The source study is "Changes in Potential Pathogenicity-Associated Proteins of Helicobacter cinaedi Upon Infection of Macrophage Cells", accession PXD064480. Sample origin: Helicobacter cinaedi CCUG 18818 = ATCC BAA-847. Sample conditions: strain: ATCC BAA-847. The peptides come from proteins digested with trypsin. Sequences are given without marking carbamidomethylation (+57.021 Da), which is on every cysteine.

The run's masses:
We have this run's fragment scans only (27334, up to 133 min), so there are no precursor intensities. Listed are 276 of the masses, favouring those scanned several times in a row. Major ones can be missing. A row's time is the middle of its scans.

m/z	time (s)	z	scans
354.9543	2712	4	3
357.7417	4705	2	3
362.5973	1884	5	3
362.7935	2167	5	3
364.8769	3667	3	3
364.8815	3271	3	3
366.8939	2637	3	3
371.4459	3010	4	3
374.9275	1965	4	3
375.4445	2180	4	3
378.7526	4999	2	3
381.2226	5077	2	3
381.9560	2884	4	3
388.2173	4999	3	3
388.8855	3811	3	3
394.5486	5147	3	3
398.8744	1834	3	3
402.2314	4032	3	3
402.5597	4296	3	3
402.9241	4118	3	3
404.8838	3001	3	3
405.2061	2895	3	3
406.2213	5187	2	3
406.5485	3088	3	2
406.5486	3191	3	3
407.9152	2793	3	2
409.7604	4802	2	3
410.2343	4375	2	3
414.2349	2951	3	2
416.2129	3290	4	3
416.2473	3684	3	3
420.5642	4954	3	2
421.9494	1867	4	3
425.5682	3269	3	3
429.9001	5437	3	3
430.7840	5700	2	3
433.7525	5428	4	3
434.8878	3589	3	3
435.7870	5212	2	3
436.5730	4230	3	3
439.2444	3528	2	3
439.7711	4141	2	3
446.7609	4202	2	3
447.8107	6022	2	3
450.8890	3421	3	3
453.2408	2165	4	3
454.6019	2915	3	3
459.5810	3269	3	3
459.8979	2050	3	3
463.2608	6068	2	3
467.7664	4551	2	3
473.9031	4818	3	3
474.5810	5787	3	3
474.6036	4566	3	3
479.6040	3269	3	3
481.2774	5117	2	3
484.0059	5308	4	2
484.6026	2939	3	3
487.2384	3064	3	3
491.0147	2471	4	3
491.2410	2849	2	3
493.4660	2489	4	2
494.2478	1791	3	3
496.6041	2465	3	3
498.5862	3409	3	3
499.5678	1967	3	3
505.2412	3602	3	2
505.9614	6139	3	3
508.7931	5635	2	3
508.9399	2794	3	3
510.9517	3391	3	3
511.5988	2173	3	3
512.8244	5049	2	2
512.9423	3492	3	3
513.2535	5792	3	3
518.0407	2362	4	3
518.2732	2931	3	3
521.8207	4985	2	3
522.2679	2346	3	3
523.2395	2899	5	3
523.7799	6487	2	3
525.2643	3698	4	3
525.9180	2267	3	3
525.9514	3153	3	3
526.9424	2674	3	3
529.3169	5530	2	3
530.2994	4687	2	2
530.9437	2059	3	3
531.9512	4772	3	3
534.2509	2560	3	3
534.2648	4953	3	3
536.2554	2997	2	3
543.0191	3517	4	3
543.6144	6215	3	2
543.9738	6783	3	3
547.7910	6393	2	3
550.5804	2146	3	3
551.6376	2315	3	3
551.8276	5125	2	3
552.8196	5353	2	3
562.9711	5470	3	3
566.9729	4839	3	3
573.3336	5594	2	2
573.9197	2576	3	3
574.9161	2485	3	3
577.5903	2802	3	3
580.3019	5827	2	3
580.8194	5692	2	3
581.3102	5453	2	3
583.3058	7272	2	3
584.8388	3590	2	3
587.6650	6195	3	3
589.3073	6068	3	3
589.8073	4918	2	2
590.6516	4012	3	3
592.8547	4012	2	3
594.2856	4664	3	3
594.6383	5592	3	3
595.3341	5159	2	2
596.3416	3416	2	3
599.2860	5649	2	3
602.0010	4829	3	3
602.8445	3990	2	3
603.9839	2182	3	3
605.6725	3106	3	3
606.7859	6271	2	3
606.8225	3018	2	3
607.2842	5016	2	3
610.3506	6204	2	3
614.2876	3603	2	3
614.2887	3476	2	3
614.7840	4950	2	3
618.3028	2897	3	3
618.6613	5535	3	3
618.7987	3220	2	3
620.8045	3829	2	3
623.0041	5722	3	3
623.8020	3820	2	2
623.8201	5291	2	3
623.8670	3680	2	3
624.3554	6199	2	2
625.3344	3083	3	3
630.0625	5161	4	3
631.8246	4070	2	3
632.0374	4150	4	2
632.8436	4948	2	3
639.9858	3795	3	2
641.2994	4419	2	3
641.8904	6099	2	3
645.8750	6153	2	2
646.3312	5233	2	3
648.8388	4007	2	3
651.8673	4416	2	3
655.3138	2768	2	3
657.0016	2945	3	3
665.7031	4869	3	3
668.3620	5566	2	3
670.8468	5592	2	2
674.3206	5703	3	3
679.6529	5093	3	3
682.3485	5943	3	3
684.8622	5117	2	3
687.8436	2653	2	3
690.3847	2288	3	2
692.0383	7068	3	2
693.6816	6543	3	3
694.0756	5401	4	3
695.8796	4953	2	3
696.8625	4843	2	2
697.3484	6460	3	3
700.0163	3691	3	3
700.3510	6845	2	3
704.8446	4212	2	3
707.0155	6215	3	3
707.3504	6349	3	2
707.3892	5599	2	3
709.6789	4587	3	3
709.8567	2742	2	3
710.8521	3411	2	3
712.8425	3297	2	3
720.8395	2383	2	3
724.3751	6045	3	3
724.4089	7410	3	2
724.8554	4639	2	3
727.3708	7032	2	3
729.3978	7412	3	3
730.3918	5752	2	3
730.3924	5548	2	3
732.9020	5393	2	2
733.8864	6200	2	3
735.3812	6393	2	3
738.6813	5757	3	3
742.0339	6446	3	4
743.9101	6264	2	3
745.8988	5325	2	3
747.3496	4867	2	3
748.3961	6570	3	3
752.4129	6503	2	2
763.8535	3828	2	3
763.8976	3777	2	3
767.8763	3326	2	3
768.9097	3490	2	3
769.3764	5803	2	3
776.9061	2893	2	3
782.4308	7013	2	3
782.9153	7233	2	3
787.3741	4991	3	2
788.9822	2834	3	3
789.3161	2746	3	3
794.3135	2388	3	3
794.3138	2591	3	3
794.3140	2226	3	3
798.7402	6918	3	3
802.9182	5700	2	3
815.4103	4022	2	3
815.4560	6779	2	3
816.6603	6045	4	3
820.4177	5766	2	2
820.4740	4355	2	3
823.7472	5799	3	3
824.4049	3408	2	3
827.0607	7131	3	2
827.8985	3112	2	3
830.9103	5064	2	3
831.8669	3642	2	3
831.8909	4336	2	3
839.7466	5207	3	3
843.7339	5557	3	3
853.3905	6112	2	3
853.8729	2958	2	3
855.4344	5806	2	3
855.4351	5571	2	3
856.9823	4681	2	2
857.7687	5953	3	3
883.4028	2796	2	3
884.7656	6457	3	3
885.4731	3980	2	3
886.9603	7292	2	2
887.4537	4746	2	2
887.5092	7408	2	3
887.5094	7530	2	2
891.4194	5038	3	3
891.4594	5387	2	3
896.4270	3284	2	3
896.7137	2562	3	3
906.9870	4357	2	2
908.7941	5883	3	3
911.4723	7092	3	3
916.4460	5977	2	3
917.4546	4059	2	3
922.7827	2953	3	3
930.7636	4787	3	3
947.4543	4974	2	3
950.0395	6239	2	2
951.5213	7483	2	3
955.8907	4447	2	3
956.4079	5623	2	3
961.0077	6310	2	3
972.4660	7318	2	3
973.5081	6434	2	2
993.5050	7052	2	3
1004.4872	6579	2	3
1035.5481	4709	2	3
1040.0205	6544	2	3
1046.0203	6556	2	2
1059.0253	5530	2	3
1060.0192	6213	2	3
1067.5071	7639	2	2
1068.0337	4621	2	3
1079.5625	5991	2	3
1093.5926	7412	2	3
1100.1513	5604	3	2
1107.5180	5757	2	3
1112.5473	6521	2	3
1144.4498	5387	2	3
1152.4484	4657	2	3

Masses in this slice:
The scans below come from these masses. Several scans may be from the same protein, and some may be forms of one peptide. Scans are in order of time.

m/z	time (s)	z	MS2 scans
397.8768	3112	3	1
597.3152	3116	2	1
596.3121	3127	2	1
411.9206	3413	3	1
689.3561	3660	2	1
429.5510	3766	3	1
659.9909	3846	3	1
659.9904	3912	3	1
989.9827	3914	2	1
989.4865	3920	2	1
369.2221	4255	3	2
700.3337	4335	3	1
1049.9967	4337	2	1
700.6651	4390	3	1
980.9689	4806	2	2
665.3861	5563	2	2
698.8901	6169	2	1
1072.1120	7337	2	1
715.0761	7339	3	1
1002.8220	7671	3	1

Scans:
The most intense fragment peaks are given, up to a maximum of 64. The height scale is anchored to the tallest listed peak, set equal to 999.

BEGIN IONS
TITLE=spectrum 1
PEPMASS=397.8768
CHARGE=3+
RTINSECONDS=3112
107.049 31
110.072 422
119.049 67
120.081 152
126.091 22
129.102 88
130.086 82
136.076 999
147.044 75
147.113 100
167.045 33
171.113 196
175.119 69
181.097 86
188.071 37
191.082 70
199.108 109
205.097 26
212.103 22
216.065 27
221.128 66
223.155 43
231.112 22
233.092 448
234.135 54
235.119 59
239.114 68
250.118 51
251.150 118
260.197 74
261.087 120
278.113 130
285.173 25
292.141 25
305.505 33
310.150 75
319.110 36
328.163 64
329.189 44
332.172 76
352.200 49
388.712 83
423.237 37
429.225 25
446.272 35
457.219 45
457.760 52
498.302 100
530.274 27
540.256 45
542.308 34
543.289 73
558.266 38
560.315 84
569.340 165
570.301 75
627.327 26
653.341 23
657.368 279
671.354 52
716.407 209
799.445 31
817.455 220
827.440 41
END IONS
Assigned peaks:
- 147.113: y1
- 260.197: y2
- 498.302: y4
- 569.340: y5
- 285.173: y5 2+
- 716.407: y6
- 817.455: y7
- 457.760: y8 2+
- 278.113: b2
- 129.102: y1-H2O
- 130.086: y1-NH3
- 799.445: y7-H2O
- 261.087: b2-NH3
- 250.118: a2
- 171.113: int(PT-CO)
- 181.097: int(PT-H2O)
- 199.108: int(PT)
- 212.103: int(NP)
- 223.155: int(HL-CO)
- 239.114: int(TH)
- 251.150: int(HL)
- 292.141: int(ATH-H2O)
- 310.150: int(ATH)
- 352.200: int(THL)
- 423.237: int(ATHL)
- 457.219: int(FATH)
- 110.072: Imm-H
- 120.081: Imm-F
- 136.076: Imm-Y
Best match: YNPTFATHLK, 99%
From: UDP-N-acetylmuramate--L-alanine ligase (murC, A0AAI8MPB9)

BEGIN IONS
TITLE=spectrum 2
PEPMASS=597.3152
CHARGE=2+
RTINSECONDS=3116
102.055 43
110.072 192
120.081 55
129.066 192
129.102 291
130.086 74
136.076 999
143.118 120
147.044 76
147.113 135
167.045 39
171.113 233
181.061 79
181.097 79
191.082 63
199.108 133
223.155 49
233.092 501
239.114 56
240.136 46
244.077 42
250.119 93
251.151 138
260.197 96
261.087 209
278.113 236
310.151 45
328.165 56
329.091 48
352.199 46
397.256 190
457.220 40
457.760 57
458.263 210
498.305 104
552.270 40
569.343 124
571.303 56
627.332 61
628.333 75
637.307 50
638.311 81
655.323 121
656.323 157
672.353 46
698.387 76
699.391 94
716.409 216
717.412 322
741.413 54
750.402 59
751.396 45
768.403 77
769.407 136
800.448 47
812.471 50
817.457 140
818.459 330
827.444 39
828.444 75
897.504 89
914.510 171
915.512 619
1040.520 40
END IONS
Assigned peaks:
- 147.113: y1
- 260.197: y2
- 397.256: y3
- 498.305: y4
- 569.343: y5
- 716.409: y6
- 817.457: y7
- 914.510: y8
- 457.760: y8 2+
- 278.113: b2
- 129.102: y1-H2O
- 130.086: y1-NH3
- 261.087: b2-NH3
- 250.119: a2
- 310.151: int(ATH)
- 352.199: int(THL)
- 457.220: int(FATH)
- 655.323: int(PTFATH)
- 110.072: Imm-H
- 120.081: Imm-F
- 136.076: Imm-Y
- 458.263: y8 2+ isotope
- 656.323: int(PTFATH) isotope
- 717.412: y6 isotope
- 818.459: y7 isotope
- 915.512: y8 isotope
Best match: YNPTFATHLK isolated at M+2, 99%
From: UDP-N-acetylmuramate--L-alanine ligase (murC, A0AAI8MPB9)

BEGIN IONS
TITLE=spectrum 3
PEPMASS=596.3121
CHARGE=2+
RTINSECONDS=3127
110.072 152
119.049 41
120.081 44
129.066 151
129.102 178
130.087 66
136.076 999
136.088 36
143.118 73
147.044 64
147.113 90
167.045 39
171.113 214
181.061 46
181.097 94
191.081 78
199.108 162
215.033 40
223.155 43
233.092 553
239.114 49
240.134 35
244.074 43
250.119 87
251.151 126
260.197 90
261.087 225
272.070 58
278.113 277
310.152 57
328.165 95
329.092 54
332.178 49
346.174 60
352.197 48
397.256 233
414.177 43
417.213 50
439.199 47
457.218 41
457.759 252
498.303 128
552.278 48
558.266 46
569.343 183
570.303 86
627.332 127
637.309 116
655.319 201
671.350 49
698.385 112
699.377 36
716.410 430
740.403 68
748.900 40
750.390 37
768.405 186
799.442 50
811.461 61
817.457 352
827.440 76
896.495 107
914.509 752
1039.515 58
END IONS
The same neutral mass as scan 1, at another charge and at about the same time. Recurring here: that scan's b2, y1, y2, y4, y5, y6, y7 and y8 2+.
Assigned peaks:
- 147.113: y1
- 260.197: y2
- 397.256: y3
- 498.303: y4
- 569.343: y5
- 716.410: y6
- 817.457: y7
- 914.509: y8
- 457.759: y8 2+
- 278.113: b2
- 129.102: y1-H2O
- 130.087: y1-NH3
- 699.377: y6-NH3
- 799.442: y7-H2O
- 896.495: y8-H2O
- 261.087: b2-NH3
- 250.119: a2
- 171.113: int(PT-CO)
- 181.097: int(PT-H2O)
- 199.108: int(PT)
- 223.155: int(HL-CO)
- 239.114: int(TH)
- 251.151: int(HL)
- 310.152: int(ATH)
- 328.165: int(PTF-H2O)
- 346.174: int(PTF)
- 352.197: int(THL)
- 417.213: int(PTFA)
- 457.218: int(FATH)
- 655.319: int(PTFATH)
- 110.072: Imm-H
- 120.081: Imm-F
- 136.076: Imm-Y
Best match: YNPTFATHLK, 99%
From: UDP-N-acetylmuramate--L-alanine ligase (murC, A0AAI8MPB9)

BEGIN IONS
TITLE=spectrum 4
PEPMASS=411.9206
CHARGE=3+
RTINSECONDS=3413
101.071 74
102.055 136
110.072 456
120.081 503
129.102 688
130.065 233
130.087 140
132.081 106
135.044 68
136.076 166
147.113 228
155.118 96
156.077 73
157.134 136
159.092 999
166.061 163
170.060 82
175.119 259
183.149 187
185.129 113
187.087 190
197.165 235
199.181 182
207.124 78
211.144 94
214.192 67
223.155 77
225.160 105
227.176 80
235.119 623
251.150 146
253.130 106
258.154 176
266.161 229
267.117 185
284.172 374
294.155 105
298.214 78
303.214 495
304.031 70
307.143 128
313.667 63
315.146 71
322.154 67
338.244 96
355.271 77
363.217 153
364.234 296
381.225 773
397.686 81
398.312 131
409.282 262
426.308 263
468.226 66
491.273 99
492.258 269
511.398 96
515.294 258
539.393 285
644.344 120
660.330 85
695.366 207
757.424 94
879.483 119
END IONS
Assigned peaks:
- 147.113: y1
- 284.172: y2
- 381.225: y3
- 695.366: y5
- 879.483: y7
- 355.271: b3
- 426.308: b4
- 539.393: b5
- 129.102: y1-H2O
- 130.087: y1-NH3
- 266.161: y2-H2O
- 363.217: y3-H2O
- 491.273: y4-H2O
- 492.258: y4-NH3
- 225.160: b2-NH3
- 338.244: b3-NH3
- 409.282: b4-NH3
- 214.192: a2
- 398.312: a4
- 511.398: a5
- 298.214: int(IIA)
- 101.071: Imm-Q
- 110.072: Imm-H
- 159.092: Imm-W
Best match: KIIAIWQPHK, 99%
From: UDP-N-acetylmuramate--L-alanine ligase (murC, A0AAI8MPB9)

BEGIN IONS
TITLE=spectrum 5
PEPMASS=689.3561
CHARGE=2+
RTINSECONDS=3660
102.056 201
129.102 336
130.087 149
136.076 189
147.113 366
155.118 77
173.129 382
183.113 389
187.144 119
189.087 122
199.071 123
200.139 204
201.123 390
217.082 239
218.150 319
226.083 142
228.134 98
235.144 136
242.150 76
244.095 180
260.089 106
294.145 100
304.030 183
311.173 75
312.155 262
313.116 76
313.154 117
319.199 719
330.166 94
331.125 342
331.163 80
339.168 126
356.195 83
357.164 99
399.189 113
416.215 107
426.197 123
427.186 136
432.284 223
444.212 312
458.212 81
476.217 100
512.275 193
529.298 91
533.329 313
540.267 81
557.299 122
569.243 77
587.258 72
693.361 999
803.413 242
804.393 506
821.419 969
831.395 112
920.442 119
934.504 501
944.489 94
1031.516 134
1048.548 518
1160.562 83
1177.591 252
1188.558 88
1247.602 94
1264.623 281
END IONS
Assigned peaks:
- 147.113: y1
- 218.150: y2
- 319.199: y3
- 432.284: y4
- 533.329: y5
- 693.361: y6
- 821.419: y7
- 934.504: y8
- 1048.548: y9
- 1177.591: y10
- 1264.623: y11
- 201.123: b2
- 330.166: b3
- 444.212: b4
- 557.299: b5
- 1160.562: b10
- 129.102: y1-H2O
- 130.087: y1-NH3
- 200.139: y2-H2O
- 803.413: y7-H2O
- 804.393: y7-NH3
- 1031.516: y9-NH3
- 1247.602: y11-NH3
- 183.113: b2-H2O
- 312.155: b3-H2O
- 426.197: b4-H2O
- 427.186: b4-NH3
- 540.267: b5-NH3
- 173.129: a2
- 416.215: a4
- 529.298: a5
- 189.087: int(SE-CO)
- 199.071: int(SE-H2O)
- 217.082: int(SE)
- 226.083: int(EN-H2O)
- 228.134: int(NL)
- 242.150: int(LQ)
- 244.095: int(EN)
- 313.116: int(SEN-H2O)
- 331.125: int(SEN)
- 356.195: int(NLQ)
- 476.217: int(CTIT)
- 102.056: Imm-E
Best match: LSENLQCTITAK, 99%
From: Uncharacterized protein (HCBAA847_0634, A0AAI8MMB0)

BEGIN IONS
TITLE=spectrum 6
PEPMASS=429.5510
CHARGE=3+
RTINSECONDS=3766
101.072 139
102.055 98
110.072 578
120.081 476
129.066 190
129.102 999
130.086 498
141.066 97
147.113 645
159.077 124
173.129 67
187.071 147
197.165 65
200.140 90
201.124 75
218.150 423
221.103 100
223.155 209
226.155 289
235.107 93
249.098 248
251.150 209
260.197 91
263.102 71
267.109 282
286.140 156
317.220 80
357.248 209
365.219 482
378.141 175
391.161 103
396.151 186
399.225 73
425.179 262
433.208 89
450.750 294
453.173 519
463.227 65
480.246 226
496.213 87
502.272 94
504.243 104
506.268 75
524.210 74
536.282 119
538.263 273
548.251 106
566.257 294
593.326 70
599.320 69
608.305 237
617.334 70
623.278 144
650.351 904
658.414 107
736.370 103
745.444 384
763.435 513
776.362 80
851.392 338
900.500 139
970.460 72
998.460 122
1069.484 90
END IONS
Assigned peaks:
- 147.113: y1
- 218.150: y2
- 365.219: y3
- 480.246: y4
- 593.326: y5
- 650.351: y6
- 763.435: y7
- 900.500: y8
- 450.750: y8 2+
- 608.305: y11 2+
- 129.066: b2
- 524.210: b5
- 129.102: y1-H2O
- 130.086: y1-NH3
- 200.140: y2-H2O
- 201.124: y2-NH3
- 506.268: y9-H2O 2+
- 101.072: a2
- 496.213: a5
- 159.077: int(GE-CO)
- 187.071: int(GE)
- 223.155: int(HI-CO)
- 235.107: int(DF-CO)
- 249.098: int(EH-H2O)
- 251.150: int(HI)
- 263.102: int(DF)
- 267.109: int(EH)
- 286.140: int(GID)
- 378.141: int(EEH-H2O)
- 396.151: int(EEH)
- 399.225: int(IGID)
- 433.208: int(GIDF)
- 453.173: int(GEEH)
- 102.055: Imm-E
- 110.072: Imm-H
- 120.081: Imm-F
Best match: AGEEHIGIDFAK, 99%
From: UDP-N-acetylmuramate--L-alanine ligase (murC, A0AAI8MPB9)

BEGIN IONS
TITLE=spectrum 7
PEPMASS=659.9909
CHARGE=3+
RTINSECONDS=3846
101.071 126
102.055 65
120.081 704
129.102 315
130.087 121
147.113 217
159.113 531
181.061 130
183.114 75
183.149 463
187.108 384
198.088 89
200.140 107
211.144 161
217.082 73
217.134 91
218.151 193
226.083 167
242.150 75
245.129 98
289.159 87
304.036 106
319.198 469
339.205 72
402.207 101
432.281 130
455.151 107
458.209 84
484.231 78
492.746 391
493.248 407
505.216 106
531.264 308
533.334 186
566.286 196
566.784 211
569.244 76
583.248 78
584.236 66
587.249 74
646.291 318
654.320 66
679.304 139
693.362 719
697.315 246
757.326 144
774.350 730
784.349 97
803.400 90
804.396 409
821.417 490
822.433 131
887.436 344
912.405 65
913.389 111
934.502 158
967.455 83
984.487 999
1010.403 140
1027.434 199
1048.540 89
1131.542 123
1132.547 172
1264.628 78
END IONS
Compared with scan 5, this peptide measures about 600.25 Da heavier. The peaks in common include scan 5's y3, y4, y5, y6, y7, y8, y9 and y11.
Assigned peaks:
- 147.113: y1
- 218.151: y2
- 319.198: y3
- 432.281: y4
- 533.334: y5
- 693.362: y6
- 821.417: y7
- 934.502: y8
- 1048.540: y9
- 1264.628: y11
- 129.102: y1-H2O
- 130.087: y1-NH3
- 200.140: y2-H2O
- 803.400: y7-H2O
- 804.396: y7-NH3
- 402.207: y7-H2O 2+
- 226.083: b2-NH3
- 455.151: b4-H2O
- 583.248: b5-H2O
- 584.236: b5-NH3
- 697.315: b6-NH3
- 784.349: b7-NH3
- 912.405: b8-H2O
- 913.389: b8-NH3
- 1027.434: b9-NH3
- 101.071: a1
- 654.320: parent-NH3 3+
- 102.055: Imm-E
Best match: QNDDKLSENLQCTITAK, 99%
From: Uncharacterized protein (HCBAA847_0634, A0AAI8MMB0)
Further peaks fit a co-eluting peptide: SVFPIQDNQNR [z=2] - b2 187.108, y4 531.264, y5 646.291, y6 774.350, y7 887.436, y8 984.487

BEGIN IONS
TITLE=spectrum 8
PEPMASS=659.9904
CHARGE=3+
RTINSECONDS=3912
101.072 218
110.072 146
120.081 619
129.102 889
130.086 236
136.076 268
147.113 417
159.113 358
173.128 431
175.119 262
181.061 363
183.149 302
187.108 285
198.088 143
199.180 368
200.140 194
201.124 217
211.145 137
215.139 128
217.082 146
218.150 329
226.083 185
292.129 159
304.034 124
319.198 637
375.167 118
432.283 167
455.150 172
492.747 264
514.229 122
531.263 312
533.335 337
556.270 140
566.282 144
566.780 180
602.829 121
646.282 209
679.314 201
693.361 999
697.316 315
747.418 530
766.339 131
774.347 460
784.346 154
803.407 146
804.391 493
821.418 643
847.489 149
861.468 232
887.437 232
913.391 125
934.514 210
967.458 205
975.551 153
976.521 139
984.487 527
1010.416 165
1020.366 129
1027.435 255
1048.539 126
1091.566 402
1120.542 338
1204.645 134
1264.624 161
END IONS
Same precursor as scan 7. Recurring here: scan 7's y3, y4, y5, y6, y7, y8, y9 and y11.
Assigned peaks:
- 147.113: y1
- 218.150: y2
- 319.198: y3
- 432.283: y4
- 533.335: y5
- 693.361: y6
- 821.418: y7
- 934.514: y8
- 1048.539: y9
- 1264.624: y11
- 129.102: y1-H2O
- 130.086: y1-NH3
- 200.140: y2-H2O
- 201.124: y2-NH3
- 803.407: y7-H2O
- 804.391: y7-NH3
- 226.083: b2-NH3
- 455.150: b4-H2O
- 292.129: b5-H2O 2+
- 697.316: b6-NH3
- 784.346: b7-NH3
- 913.391: b8-NH3
- 1027.435: b9-NH3
- 101.072: a1
- 375.167: int(CTI)
Best match: QNDDKLSENLQCTITAK, 99%
From: Uncharacterized protein (HCBAA847_0634, A0AAI8MMB0)

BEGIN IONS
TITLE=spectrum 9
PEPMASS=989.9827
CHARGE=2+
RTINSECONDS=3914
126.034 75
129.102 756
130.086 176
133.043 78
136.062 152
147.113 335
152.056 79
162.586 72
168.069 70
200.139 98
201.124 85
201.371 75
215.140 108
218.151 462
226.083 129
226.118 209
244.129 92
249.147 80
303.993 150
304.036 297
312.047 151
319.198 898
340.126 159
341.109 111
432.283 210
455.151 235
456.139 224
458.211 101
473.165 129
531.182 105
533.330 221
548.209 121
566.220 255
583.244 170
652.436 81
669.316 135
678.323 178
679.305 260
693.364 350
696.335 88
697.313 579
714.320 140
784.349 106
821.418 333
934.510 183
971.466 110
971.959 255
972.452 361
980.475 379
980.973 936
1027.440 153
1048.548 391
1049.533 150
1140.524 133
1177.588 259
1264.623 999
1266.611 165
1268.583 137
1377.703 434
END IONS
Assigned peaks:
- 147.113: y1
- 218.151: y2
- 319.198: y3
- 432.283: y4
- 533.330: y5
- 693.364: y6
- 821.418: y7
- 934.510: y8
- 1048.548: y9
- 1177.588: y10
- 1264.623: y11
- 1377.703: y12
- 473.165: b4
- 129.102: y1-H2O
- 130.086: y1-NH3
- 200.139: y2-H2O
- 201.124: y2-NH3
- 226.083: b2-NH3
- 340.126: b3-H2O
- 341.109: b3-NH3
- 455.151: b4-H2O
- 456.139: b4-NH3
- 583.244: b5-H2O
- 696.335: b6-H2O
- 697.313: b6-NH3
- 784.349: b7-NH3
- 1027.440: b9-NH3
- 1140.524: b10-NH3
- 1268.583: b11-NH3
- 714.320: b12-H2O 2+
- 980.475: parent-H2O 2+
- 980.973: parent-NH3 2+
- 215.140: int(TI)
- 244.129: int(DK)
- 133.043: Imm-C(cam)
Best match: QNDDKLSENLQCTITAK isolated at M+1, 99%
From: Uncharacterized protein (HCBAA847_0634, A0AAI8MMB0)

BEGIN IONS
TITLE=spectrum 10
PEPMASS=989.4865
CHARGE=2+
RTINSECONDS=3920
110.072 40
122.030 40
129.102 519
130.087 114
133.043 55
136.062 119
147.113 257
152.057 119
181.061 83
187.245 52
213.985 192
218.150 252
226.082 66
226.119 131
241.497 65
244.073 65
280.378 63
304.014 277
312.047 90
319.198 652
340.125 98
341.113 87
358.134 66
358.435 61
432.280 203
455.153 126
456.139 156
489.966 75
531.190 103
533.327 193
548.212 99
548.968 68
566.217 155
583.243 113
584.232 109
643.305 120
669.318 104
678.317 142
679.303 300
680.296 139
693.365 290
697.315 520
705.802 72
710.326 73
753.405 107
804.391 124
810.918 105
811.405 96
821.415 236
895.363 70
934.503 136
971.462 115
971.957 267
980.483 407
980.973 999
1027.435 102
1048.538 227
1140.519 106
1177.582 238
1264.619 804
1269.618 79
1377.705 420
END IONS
Same neutral mass as scan 7, at another charge. The peaks in common include scan 7's y3, y4, y5, y6, y7, y8, y9 and y11.
Assigned peaks:
- 147.113: y1
- 218.150: y2
- 319.198: y3
- 432.280: y4
- 533.327: y5
- 693.365: y6
- 821.415: y7
- 934.503: y8
- 1048.538: y9
- 1177.582: y10
- 1264.619: y11
- 1377.705: y12
- 753.405: y13 2+
- 810.918: y14 2+
- 358.134: b3
- 643.305: b11 2+
- 129.102: y1-H2O
- 130.087: y1-NH3
- 804.391: y7-NH3
- 226.082: b2-NH3
- 340.125: b3-H2O
- 341.113: b3-NH3
- 455.153: b4-H2O
- 456.139: b4-NH3
- 583.243: b5-H2O
- 584.232: b5-NH3
- 697.315: b6-NH3
- 1027.435: b9-NH3
- 1140.519: b10-NH3
- 980.483: parent-H2O 2+
- 980.973: parent-NH3 2+
- 133.043: Imm-C(cam)
Best match: QNDDKLSENLQCTITAK, 99%
From: Uncharacterized protein (HCBAA847_0634, A0AAI8MMB0)

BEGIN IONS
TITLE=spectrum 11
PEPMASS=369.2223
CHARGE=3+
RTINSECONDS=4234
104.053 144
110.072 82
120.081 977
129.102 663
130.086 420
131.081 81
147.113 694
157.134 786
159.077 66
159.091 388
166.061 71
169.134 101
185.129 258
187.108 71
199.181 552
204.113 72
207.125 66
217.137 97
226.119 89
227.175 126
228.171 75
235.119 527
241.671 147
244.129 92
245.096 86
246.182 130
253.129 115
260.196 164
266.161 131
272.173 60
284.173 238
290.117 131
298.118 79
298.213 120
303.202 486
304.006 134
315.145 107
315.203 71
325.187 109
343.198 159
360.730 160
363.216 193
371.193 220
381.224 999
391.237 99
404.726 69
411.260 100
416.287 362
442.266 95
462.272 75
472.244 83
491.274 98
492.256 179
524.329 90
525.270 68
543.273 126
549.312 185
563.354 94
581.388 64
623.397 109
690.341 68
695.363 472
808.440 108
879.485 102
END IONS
Compared with scan 4, the neutral mass is about 128.09 Da lighter. The peaks in common include scan 4's y1, y2, y3, y5 and y7. Moved by the same mass: that scan's b3 to 227.175 (b2 here), b4 to 298.213 (b3 here).
Assigned peaks:
- 147.113: y1
- 284.173: y2
- 381.224: y3
- 695.363: y5
- 808.440: y6
- 404.726: y6 2+
- 879.485: y7
- 227.175: b2
- 298.213: b3
- 129.102: y1-H2O
- 130.086: y1-NH3
- 266.161: y2-H2O
- 491.274: y4-H2O
- 492.256: y4-NH3
- 199.181: a2
- 363.216: parent-H2O 3+
- 110.072: Imm-H
- 159.091: Imm-W
Best match: IIAIWQPHK, 99%
From: UDP-N-acetylmuramate--L-alanine ligase (murC, A0AAI8MPB9)
Further peaks fit a co-eluting peptide: DKVEAFLGVK [z=3] - b2 244.129, y2 246.182, y3 303.202, b3 343.198, y4 416.287, b4 472.244, b5 543.273, y5 563.354, b6 690.341

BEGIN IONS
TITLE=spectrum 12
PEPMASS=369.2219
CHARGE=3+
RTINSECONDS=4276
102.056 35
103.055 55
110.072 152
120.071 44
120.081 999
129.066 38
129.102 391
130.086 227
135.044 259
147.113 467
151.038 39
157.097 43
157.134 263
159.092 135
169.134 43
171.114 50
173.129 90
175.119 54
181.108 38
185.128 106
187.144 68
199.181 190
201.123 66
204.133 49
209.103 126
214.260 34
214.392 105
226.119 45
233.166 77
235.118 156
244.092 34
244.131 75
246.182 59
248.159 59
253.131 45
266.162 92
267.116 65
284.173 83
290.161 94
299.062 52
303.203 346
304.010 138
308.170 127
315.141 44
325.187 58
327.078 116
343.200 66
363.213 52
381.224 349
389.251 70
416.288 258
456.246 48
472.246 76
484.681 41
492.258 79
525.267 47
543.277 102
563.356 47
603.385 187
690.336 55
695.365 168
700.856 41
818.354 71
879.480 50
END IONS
Same precursor as scan 11. The peaks in common include that scan's y1, y2, y3, y5 and y7.
Assigned peaks:
- 147.113: y1
- 284.173: y2
- 381.224: y3
- 695.365: y5
- 879.480: y7
- 129.102: y1-H2O
- 130.086: y1-NH3
- 266.162: y2-H2O
- 492.258: y4-NH3
- 199.181: a2
- 363.213: parent-H2O 3+
- 110.072: Imm-H
- 159.092: Imm-W
Best match: IIAIWQPHK, 99%
From: UDP-N-acetylmuramate--L-alanine ligase (murC, A0AAI8MPB9)

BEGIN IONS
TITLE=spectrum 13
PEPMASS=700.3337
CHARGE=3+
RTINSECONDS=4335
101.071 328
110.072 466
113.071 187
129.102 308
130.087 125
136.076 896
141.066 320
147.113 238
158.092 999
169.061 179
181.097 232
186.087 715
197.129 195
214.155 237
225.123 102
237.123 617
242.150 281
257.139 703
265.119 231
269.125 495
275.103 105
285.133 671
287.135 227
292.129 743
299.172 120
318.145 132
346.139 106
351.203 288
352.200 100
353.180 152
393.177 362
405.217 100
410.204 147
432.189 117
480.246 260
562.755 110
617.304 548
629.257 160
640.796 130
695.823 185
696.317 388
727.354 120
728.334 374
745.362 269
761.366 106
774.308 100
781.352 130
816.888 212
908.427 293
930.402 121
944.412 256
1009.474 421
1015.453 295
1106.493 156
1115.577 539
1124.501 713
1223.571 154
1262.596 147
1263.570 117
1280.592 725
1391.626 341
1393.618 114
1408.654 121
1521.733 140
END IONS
Assigned peaks:
- 147.113: y1
- 351.203: y3
- 480.246: y4
- 617.304: y5
- 745.362: y6
- 908.427: y7
- 1009.474: y8
- 1124.501: y9
- 562.755: y9 2+
- 1223.571: y10
- 1280.592: y11
- 640.796: y11 2+
- 1408.654: y12
- 1521.733: y13
- 761.366: y13 2+
- 186.087: b2
- 287.135: b3
- 129.102: y1-H2O
- 130.087: y1-NH3
- 727.354: y6-H2O
- 728.334: y6-NH3
- 1106.493: y9-H2O
- 1263.570: y11-NH3
- 1391.626: y12-NH3
- 695.823: y12-H2O 2+
- 696.317: y12-NH3 2+
- 816.888: y14-NH3 2+
- 169.061: b2-NH3
- 269.125: b3-H2O
- 432.189: b4-H2O
- 158.092: a2
- 214.155: int(QI-CO)
- 237.123: int(TY-CO)
- 242.150: int(QI)
- 265.119: int(TY)
- 292.129: int(YQ)
- 299.172: int(IQG)
- 393.177: int(TYQ)
- 101.071: Imm-Q
- 110.072: Imm-H
- 136.076: Imm-Y
Best match: NATYQIQGVDTYQHEGFK, 99%
From: Uncharacterized protein (HCBAA847_0634, A0AAI8MMB0)

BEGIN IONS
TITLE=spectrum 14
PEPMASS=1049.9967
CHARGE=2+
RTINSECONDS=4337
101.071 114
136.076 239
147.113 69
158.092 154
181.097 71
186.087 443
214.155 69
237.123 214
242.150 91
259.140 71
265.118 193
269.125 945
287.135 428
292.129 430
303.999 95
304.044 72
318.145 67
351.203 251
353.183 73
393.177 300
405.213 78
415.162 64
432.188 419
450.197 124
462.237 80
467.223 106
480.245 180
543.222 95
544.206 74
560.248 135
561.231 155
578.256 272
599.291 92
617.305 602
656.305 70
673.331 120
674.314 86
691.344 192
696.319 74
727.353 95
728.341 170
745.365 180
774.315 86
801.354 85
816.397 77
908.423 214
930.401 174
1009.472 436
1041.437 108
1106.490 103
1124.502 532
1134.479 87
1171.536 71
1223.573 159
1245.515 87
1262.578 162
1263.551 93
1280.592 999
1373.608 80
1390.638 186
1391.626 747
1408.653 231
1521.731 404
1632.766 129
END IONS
The same neutral mass as scan 13, in a different charge state and at about the same time. Recurring here: scan 13's y6, y7, y8, y9, y10, y11, y12 and y13.
Assigned peaks:
- 147.113: y1
- 351.203: y3
- 480.245: y4
- 617.305: y5
- 745.365: y6
- 908.423: y7
- 1009.472: y8
- 1124.502: y9
- 1223.573: y10
- 1280.592: y11
- 1408.653: y12
- 1521.731: y13
- 186.087: b2
- 287.135: b3
- 450.197: b4
- 578.256: b5
- 691.344: b6
- 462.237: y4-H2O
- 599.291: y5-H2O
- 727.353: y6-H2O
- 728.341: y6-NH3
- 1106.490: y9-H2O
- 1262.578: y11-H2O
- 1263.551: y11-NH3
- 1390.638: y12-H2O
- 1391.626: y12-NH3
- 696.319: y12-NH3 2+
- 1632.766: y14-NH3
- 816.397: y14-H2O 2+
- 269.125: b3-H2O
- 432.188: b4-H2O
- 560.248: b5-H2O
- 561.231: b5-NH3
- 673.331: b6-H2O
- 674.314: b6-NH3
- 158.092: a2
- 259.140: a3
- 214.155: int(QI-CO)
- 237.123: int(TY-CO)
- 242.150: int(QI)
- 265.118: int(TY)
- 292.129: int(YQ)
- 393.177: int(TYQ)
- 405.213: int(YQI)
- 101.071: Imm-Q
- 136.076: Imm-Y
Best match: NATYQIQGVDTYQHEGFK, 99%
From: Uncharacterized protein (HCBAA847_0634, A0AAI8MMB0)

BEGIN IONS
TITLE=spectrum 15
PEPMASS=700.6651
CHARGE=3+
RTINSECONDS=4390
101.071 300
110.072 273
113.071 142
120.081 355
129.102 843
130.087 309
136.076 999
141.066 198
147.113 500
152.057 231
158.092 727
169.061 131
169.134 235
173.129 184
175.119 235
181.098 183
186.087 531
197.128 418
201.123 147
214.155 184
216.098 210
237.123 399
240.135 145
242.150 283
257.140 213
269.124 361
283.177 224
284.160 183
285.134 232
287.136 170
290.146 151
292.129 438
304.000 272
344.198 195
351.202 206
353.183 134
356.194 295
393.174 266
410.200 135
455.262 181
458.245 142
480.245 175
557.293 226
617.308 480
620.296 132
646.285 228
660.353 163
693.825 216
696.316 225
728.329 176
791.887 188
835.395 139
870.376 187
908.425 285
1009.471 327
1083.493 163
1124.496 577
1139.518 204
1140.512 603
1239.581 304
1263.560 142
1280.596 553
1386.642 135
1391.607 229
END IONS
Assigned peaks:
- 147.113: y1
- 351.202: y3
- 480.245: y4
- 617.308: y5
- 908.425: y7
- 1009.471: y8
- 1124.496: y9
- 1280.596: y11
- 186.087: b2
- 287.136: b3
- 129.102: y1-H2O
- 130.087: y1-NH3
- 728.329: y6-NH3
- 1263.560: y11-NH3
- 696.316: y12-NH3 2+
- 169.061: b2-NH3
- 269.124: b3-H2O
- 158.092: a2
- 214.155: int(QI-CO)
- 242.150: int(QI)
- 292.129: int(YQ)
- 393.174: int(TYQ)
- 101.071: Imm-Q
- 110.072: Imm-H
- 120.081: Imm-F
- 136.076: Imm-Y
Best match: NATYQIQGVDTYQHEGFK isolated at M+1, 98%
From: Uncharacterized protein (HCBAA847_0634, A0AAI8MMB0)

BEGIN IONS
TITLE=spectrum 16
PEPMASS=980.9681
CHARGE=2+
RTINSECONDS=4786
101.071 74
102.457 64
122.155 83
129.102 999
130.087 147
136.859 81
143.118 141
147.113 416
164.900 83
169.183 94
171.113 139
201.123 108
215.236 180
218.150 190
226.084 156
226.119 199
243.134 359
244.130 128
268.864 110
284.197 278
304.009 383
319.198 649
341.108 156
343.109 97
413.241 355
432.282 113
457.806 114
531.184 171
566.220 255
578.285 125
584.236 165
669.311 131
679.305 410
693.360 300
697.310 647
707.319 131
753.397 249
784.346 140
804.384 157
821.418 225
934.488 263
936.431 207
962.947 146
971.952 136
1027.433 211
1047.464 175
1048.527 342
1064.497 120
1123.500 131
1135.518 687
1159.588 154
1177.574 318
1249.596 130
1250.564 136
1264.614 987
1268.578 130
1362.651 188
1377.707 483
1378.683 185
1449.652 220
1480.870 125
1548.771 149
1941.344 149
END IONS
Compared with scan 8, the neutral mass is about 17.03 Da lighter. Shared peaks include that scan's y1, y2, y3, y4, y6, y7 and y11.
Assigned peaks:
- 147.113: y1
- 218.150: y2
- 319.198: y3
- 432.282: y4
- 693.360: y6
- 821.418: y7
- 934.488: y8
- 1177.574: y10
- 1264.614: y11
- 1377.707: y12
- 753.397: y13 2+
- 226.084: b2
- 341.108: b3
- 584.236: b5
- 697.310: b6
- 784.346: b7
- 1027.433: b9
- 1268.578: b11
- 129.102: y1-H2O
- 130.087: y1-NH3
- 201.123: y2-NH3
- 804.384: y7-NH3
- 1159.588: y10-H2O
- 566.220: b5-H2O
- 679.305: b6-H2O
- 1123.500: b10-NH3
- 1250.564: b11-H2O
- 971.952: parent-H2O 2+
- 244.130: int(DK)
- 101.071: Imm-Q
Best match: (-17.03)-QNDDKLSENLQCTITAK, 99%
From: Uncharacterized protein (HCBAA847_0634, A0AAI8MMB0)

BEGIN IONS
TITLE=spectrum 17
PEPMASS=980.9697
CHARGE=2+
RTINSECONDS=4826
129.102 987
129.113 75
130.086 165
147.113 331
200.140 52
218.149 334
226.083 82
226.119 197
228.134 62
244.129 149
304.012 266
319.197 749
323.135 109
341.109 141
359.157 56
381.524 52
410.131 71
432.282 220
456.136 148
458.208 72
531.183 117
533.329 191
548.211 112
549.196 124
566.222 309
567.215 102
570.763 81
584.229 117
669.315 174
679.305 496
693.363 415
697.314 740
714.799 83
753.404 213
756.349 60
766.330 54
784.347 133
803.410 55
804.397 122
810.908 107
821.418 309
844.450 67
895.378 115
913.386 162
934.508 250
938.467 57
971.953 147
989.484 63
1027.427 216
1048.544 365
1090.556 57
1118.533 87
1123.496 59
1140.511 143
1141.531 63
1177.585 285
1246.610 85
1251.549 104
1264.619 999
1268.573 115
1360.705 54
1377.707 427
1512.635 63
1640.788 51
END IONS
Same precursor as scan 16. The peaks in common include that scan's y4, y6, y7, y8, y10, y11, y12 and y13 2+.
Assigned peaks:
- 147.113: y1
- 218.149: y2
- 319.197: y3
- 432.282: y4
- 533.329: y5
- 693.363: y6
- 821.418: y7
- 934.508: y8
- 1048.544: y9
- 1177.585: y10
- 1264.619: y11
- 1377.707: y12
- 753.404: y13 2+
- 810.908: y14 2+
- 226.083: b2
- 341.109: b3
- 456.136: b4
- 584.229: b5
- 697.314: b6
- 784.347: b7
- 913.386: b8
- 1027.427: b9
- 1140.511: b10
- 570.763: b10 2+
- 1268.573: b11
- 714.799: b12 2+
- 129.102: y1-H2O
- 130.086: y1-NH3
- 200.140: y2-H2O
- 803.410: y7-H2O
- 804.397: y7-NH3
- 1246.610: y11-H2O
- 566.222: b5-H2O
- 679.305: b6-H2O
- 766.330: b7-H2O
- 895.378: b8-H2O
- 1123.496: b10-NH3
- 1251.549: b11-NH3
- 1512.635: b13-NH3
- 669.315: a6
- 756.349: a7
- 971.953: parent-H2O 2+
- 228.134: int(NL)
- 244.129: int(DK)
- 359.157: int(DDK)
Best match: (-17.03)-QNDDKLSENLQCTITAK, 99%
From: Uncharacterized protein (HCBAA847_0634, A0AAI8MMB0)

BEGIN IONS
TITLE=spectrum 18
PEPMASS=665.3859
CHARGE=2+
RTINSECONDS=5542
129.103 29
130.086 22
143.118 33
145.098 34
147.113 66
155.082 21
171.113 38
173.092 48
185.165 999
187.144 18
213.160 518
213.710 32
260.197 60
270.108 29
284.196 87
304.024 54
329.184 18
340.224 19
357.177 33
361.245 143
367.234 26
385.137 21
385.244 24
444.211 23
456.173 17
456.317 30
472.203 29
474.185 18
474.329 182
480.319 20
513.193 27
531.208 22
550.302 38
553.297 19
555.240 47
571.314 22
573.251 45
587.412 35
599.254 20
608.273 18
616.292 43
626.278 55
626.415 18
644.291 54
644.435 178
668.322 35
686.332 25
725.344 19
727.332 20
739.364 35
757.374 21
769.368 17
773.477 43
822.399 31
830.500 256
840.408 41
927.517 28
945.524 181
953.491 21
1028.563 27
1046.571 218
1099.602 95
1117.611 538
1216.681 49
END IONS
Assigned peaks:
- 147.113: y1
- 260.197: y2
- 361.245: y3
- 474.329: y4
- 587.412: y5
- 644.435: y6
- 773.477: y7
- 830.500: y8
- 945.524: y9
- 1046.571: y10
- 1117.611: y11
- 1216.681: y12
- 213.160: b2
- 284.196: b3
- 385.244: b4
- 686.332: b7
- 129.103: y1-H2O
- 130.086: y1-NH3
- 456.317: y4-H2O
- 927.517: y9-H2O
- 1028.563: y10-H2O
- 1099.602: y11-H2O
- 550.302: y11-H2O 2+
- 367.234: b4-H2O
- 668.322: b7-H2O
- 725.344: b8-H2O
- 185.165: a2
- 143.118: int(VA-CO)
- 145.098: int(AT-CO)
- 155.082: int(AT-H2O)
- 171.113: int(VA)
- 173.092: int(AT)
- 357.177: int(GEGI)
Best match: IVATDGEGILTLK, 99%
From: Uncharacterized protein (HCBAA847_0634, A0AAI8MMB0)

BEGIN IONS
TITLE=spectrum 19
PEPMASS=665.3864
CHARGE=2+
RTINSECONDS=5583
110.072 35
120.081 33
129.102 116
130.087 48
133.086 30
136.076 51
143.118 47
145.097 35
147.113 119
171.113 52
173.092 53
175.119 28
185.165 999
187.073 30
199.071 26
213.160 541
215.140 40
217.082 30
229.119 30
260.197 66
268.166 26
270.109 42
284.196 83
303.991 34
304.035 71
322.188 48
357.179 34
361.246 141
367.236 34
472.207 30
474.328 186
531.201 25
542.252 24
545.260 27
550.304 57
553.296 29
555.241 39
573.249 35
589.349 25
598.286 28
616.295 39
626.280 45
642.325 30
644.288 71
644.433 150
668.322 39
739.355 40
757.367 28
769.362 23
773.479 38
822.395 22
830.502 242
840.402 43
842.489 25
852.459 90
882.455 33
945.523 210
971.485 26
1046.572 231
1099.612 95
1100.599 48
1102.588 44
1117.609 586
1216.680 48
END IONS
The same precursor as scan 18. Recurring here: scan 18's y4, y6, y7, y8, y9, y10, y11 and y12.
Assigned peaks:
- 147.113: y1
- 260.197: y2
- 361.246: y3
- 474.328: y4
- 644.433: y6
- 773.479: y7
- 830.502: y8
- 945.523: y9
- 1046.572: y10
- 1117.609: y11
- 1216.680: y12
- 213.160: b2
- 284.196: b3
- 129.102: y1-H2O
- 130.087: y1-NH3
- 550.304: y11-H2O 2+
- 367.236: b4-H2O
- 668.322: b7-H2O
- 185.165: a2
- 143.118: int(VA-CO)
- 145.097: int(AT-CO)
- 171.113: int(VA)
- 173.092: int(AT)
- 187.073: int(GE)
- 199.071: int(TD-H2O)
- 215.140: int(LT)
- 217.082: int(TD)
- 357.179: int(GEGI)
Best match: IVATDGEGILTLK, 99%
From: Uncharacterized protein (HCBAA847_0634, A0AAI8MMB0)

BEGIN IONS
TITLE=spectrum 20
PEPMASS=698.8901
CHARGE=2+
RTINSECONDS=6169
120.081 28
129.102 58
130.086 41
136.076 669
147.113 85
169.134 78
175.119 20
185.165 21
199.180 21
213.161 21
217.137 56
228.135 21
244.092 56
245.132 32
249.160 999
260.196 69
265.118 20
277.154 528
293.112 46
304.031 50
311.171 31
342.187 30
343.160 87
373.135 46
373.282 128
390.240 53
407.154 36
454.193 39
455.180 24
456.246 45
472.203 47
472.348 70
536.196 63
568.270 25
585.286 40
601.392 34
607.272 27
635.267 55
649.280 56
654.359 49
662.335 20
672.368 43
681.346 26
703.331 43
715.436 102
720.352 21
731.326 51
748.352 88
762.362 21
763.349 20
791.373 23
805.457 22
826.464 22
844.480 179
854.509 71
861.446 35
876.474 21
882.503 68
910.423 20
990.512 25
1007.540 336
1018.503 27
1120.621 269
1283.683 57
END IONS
Assigned peaks:
- 147.113: y1
- 260.196: y2
- 373.282: y3
- 472.348: y4
- 601.392: y5
- 715.436: y6
- 844.480: y7
- 1007.540: y8
- 1120.621: y9
- 1283.683: y10
- 277.154: b2
- 390.240: b3
- 129.102: y1-H2O
- 130.086: y1-NH3
- 826.464: y7-H2O
- 990.512: y8-NH3
- 249.160: a2
- 185.165: int(VL-CO)
- 213.161: int(VL)
- 244.092: int(EN)
- 265.118: int(YE-CO)
- 293.112: int(YE)
- 343.160: int(NEV)
- 373.135: int(ENE)
- 407.154: int(YEN)
- 456.246: int(NEVL)
- 472.203: int(ENEV)
- 536.196: int(YENE)
- 136.076: Imm-Y
Best match: IYLYENEVLLK, 99%
From: UDP-N-acetylmuramate--L-alanine ligase (murC, A0AAI8MPB9)
Further peaks fit a co-eluting peptide: RIVESSPLPVNIESALDEK [z=3] - y6 662.335, b6 672.368, y7 791.373, b8 882.503, y9 1018.503

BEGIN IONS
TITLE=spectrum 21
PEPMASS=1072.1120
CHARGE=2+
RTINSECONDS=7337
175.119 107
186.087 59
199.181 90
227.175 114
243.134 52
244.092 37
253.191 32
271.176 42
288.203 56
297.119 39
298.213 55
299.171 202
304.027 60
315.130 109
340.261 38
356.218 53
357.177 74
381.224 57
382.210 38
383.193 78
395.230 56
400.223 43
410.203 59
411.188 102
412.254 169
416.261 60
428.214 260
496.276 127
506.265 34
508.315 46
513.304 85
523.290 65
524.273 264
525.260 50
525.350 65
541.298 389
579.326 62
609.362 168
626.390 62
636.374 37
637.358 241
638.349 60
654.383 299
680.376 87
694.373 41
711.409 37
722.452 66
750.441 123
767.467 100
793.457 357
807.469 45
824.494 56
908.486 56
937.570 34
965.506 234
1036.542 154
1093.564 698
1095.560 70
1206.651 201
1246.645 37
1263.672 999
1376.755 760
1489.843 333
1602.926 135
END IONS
Assigned peaks:
- 175.119: y1
- 288.203: y2
- 416.261: y3
- 579.326: y4
- 680.376: y5
- 793.457: y6
- 908.486: y7
- 965.506: y8
- 1036.542: y9
- 1093.564: y10
- 1206.651: y11
- 1263.672: y12
- 1376.755: y13
- 1489.843: y14
- 1602.926: y15
- 227.175: b2
- 356.218: b3
- 541.298: b5
- 654.383: b6
- 767.467: b7
- 937.570: b9
- 271.176: y2-NH3
- 1246.645: y12-NH3
- 523.290: b5-H2O
- 524.273: b5-NH3
- 636.374: b6-H2O
- 637.358: b6-NH3
- 750.441: b7-NH3
- 199.181: a2
- 513.304: a5
- 626.390: a6
- 186.087: int(NA)
- 243.134: int(LE)
- 244.092: int(EN)
- 297.119: int(ENA-H2O)
- 298.213: int(ALI)
- 299.171: int(NAL)
- 315.130: int(ENA)
- 340.261: int(LII)
- 357.177: int(LEN)
- 412.254: int(NALI)
- 428.214: int(LENA)
- 506.265: int(ITYQ)
Best match: ILENALIIGLGAGDITYQLR, 99%
From: UDP-N-acetylmuramate--L-alanine ligase (murC, A0AAI8MPB9)

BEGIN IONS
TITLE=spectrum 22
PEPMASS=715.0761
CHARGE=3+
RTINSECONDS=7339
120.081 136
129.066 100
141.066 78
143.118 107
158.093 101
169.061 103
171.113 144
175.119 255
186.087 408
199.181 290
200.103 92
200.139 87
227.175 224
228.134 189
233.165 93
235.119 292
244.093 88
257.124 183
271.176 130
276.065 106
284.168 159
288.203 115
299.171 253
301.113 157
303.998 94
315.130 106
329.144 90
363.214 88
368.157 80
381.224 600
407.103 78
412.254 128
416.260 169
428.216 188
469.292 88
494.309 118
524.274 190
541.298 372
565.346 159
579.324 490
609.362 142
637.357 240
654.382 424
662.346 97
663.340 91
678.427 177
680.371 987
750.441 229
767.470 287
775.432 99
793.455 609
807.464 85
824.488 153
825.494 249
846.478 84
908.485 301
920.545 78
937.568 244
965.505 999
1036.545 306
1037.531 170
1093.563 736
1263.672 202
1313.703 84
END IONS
The same neutral mass as scan 21, in a different charge state and at about the same time. Shared peaks include that scan's y4, y5, y6, y7, y8, y9, y10 and y12.
Assigned peaks:
- 175.119: y1
- 288.203: y2
- 416.260: y3
- 579.324: y4
- 680.371: y5
- 793.455: y6
- 908.485: y7
- 965.505: y8
- 1036.545: y9
- 1093.563: y10
- 1263.672: y12
- 227.175: b2
- 541.298: b5
- 654.382: b6
- 767.470: b7
- 937.568: b9
- 158.093: y1-NH3
- 271.176: y2-NH3
- 663.340: y5-NH3
- 524.274: b5-NH3
- 637.357: b6-NH3
- 750.441: b7-NH3
- 920.545: b9-NH3
- 199.181: a2
- 129.066: int(GA)
- 143.118: int(IG-CO)
- 171.113: int(IG)
- 186.087: int(NA)
- 228.134: int(GLG)
- 244.093: int(EN)
- 299.171: int(NAL)
- 301.113: int(GAGD)
- 315.130: int(ENA)
- 412.254: int(NALI)
- 428.216: int(LENA)
Best match: ILENALIIGLGAGDITYQLR, 99%
From: UDP-N-acetylmuramate--L-alanine ligase (murC, A0AAI8MPB9)

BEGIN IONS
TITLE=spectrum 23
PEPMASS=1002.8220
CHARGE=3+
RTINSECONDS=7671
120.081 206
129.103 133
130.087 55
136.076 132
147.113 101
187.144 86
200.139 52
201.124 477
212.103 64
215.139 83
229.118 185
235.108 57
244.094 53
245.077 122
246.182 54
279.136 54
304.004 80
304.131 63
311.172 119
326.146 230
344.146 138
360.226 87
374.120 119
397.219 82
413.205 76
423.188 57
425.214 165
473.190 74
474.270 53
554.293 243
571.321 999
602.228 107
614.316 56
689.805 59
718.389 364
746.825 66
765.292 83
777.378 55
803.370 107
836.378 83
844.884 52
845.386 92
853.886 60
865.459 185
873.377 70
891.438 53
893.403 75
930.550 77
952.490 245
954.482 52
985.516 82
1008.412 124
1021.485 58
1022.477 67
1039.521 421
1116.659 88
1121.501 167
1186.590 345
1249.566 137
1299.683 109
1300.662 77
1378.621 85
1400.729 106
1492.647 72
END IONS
Assigned peaks:
- 147.113: y1
- 246.182: y2
- 360.226: y3
- 474.270: y4
- 571.321: y5
- 718.389: y6
- 865.459: y7
- 952.490: y8
- 1039.521: y9
- 1186.590: y10
- 1299.683: y11
- 1400.729: y12
- 229.118: b2
- 344.146: b3
- 473.190: b4
- 602.228: b5
- 765.292: b6
- 1008.412: b8
- 1121.501: b9
- 1249.566: b10
- 689.805: b11 2+
- 1492.647: b12
- 746.825: b12 2+
- 803.370: b13 2+
- 853.886: b14 2+
- 129.103: y1-H2O
- 130.087: y1-NH3
- 554.293: y5-NH3
- 844.884: b14-H2O 2+
- 845.386: b14-NH3 2+
- 201.124: a2
- 187.144: int(LT-CO)
- 212.103: int(PN)
- 215.139: int(LT)
- 235.108: int(FS)
- 244.094: int(EN)
- 245.077: int(DE)
- 326.146: int(PNN)
- 374.120: int(DEE)
- 425.214: int(PNNV)
- 120.081: Imm-F
- 136.076: Imm-Y
Best match: DIDEEYKDLQENLTLFSSFFPNNVK isolated at M+1, 99%
From: Uncharacterized protein (HCBAA847_0634, A0AAI8MMB0)

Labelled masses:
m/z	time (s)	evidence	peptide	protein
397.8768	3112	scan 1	YNPTFATHLK	murC
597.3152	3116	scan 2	YNPTFATHLK isolated at M+2	murC
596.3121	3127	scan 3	YNPTFATHLK	murC
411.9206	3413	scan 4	KIIAIWQPHK	murC
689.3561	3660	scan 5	LSENLQCTITAK	Uncharacterized protein (A0AAI8MMB0)
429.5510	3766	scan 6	AGEEHIGIDFAK	murC
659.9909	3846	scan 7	QNDDKLSENLQCTITAK	Uncharacterized protein (A0AAI8MMB0)
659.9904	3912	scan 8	QNDDKLSENLQCTITAK	Uncharacterized protein (A0AAI8MMB0)
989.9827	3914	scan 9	QNDDKLSENLQCTITAK isolated at M+1	Uncharacterized protein (A0AAI8MMB0)
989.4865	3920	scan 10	QNDDKLSENLQCTITAK	Uncharacterized protein (A0AAI8MMB0)
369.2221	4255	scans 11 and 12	IIAIWQPHK	murC
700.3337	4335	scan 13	NATYQIQGVDTYQHEGFK	Uncharacterized protein (A0AAI8MMB0)
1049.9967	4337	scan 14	NATYQIQGVDTYQHEGFK	Uncharacterized protein (A0AAI8MMB0)
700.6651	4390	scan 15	NATYQIQGVDTYQHEGFK isolated at M+1	Uncharacterized protein (A0AAI8MMB0)
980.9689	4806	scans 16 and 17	(-17.03)-QNDDKLSENLQCTITAK	Uncharacterized protein (A0AAI8MMB0)
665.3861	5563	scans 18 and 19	IVATDGEGILTLK	Uncharacterized protein (A0AAI8MMB0)
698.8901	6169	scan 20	IYLYENEVLLK	murC
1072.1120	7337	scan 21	ILENALIIGLGAGDITYQLR	murC
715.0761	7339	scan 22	ILENALIIGLGAGDITYQLR	murC
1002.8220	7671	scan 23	DIDEEYKDLQENLTLFSSFFPNNVK isolated at M+1	Uncharacterized protein (A0AAI8MMB0)

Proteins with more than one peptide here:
- Scans 1, 2, 3, 4, 6, 11, 12, 20, 21 and 22: 6 peptides of UDP-N-acetylmuramate--L-alanine ligase (murC, A0AAI8MPB9). These scans cover residues 336-345, 375-386, 391-400 and 406-436 of its 439 residues.
- Scans 5, 7, 8, 9, 10, 13, 14, 15, 16, 17, 18, 19 and 23: 5 peptides of Uncharacterized protein (HCBAA847_0634, A0AAI8MMB0). These scans cover residues 74-86, 115-139 and 146-180 of its 333 residues.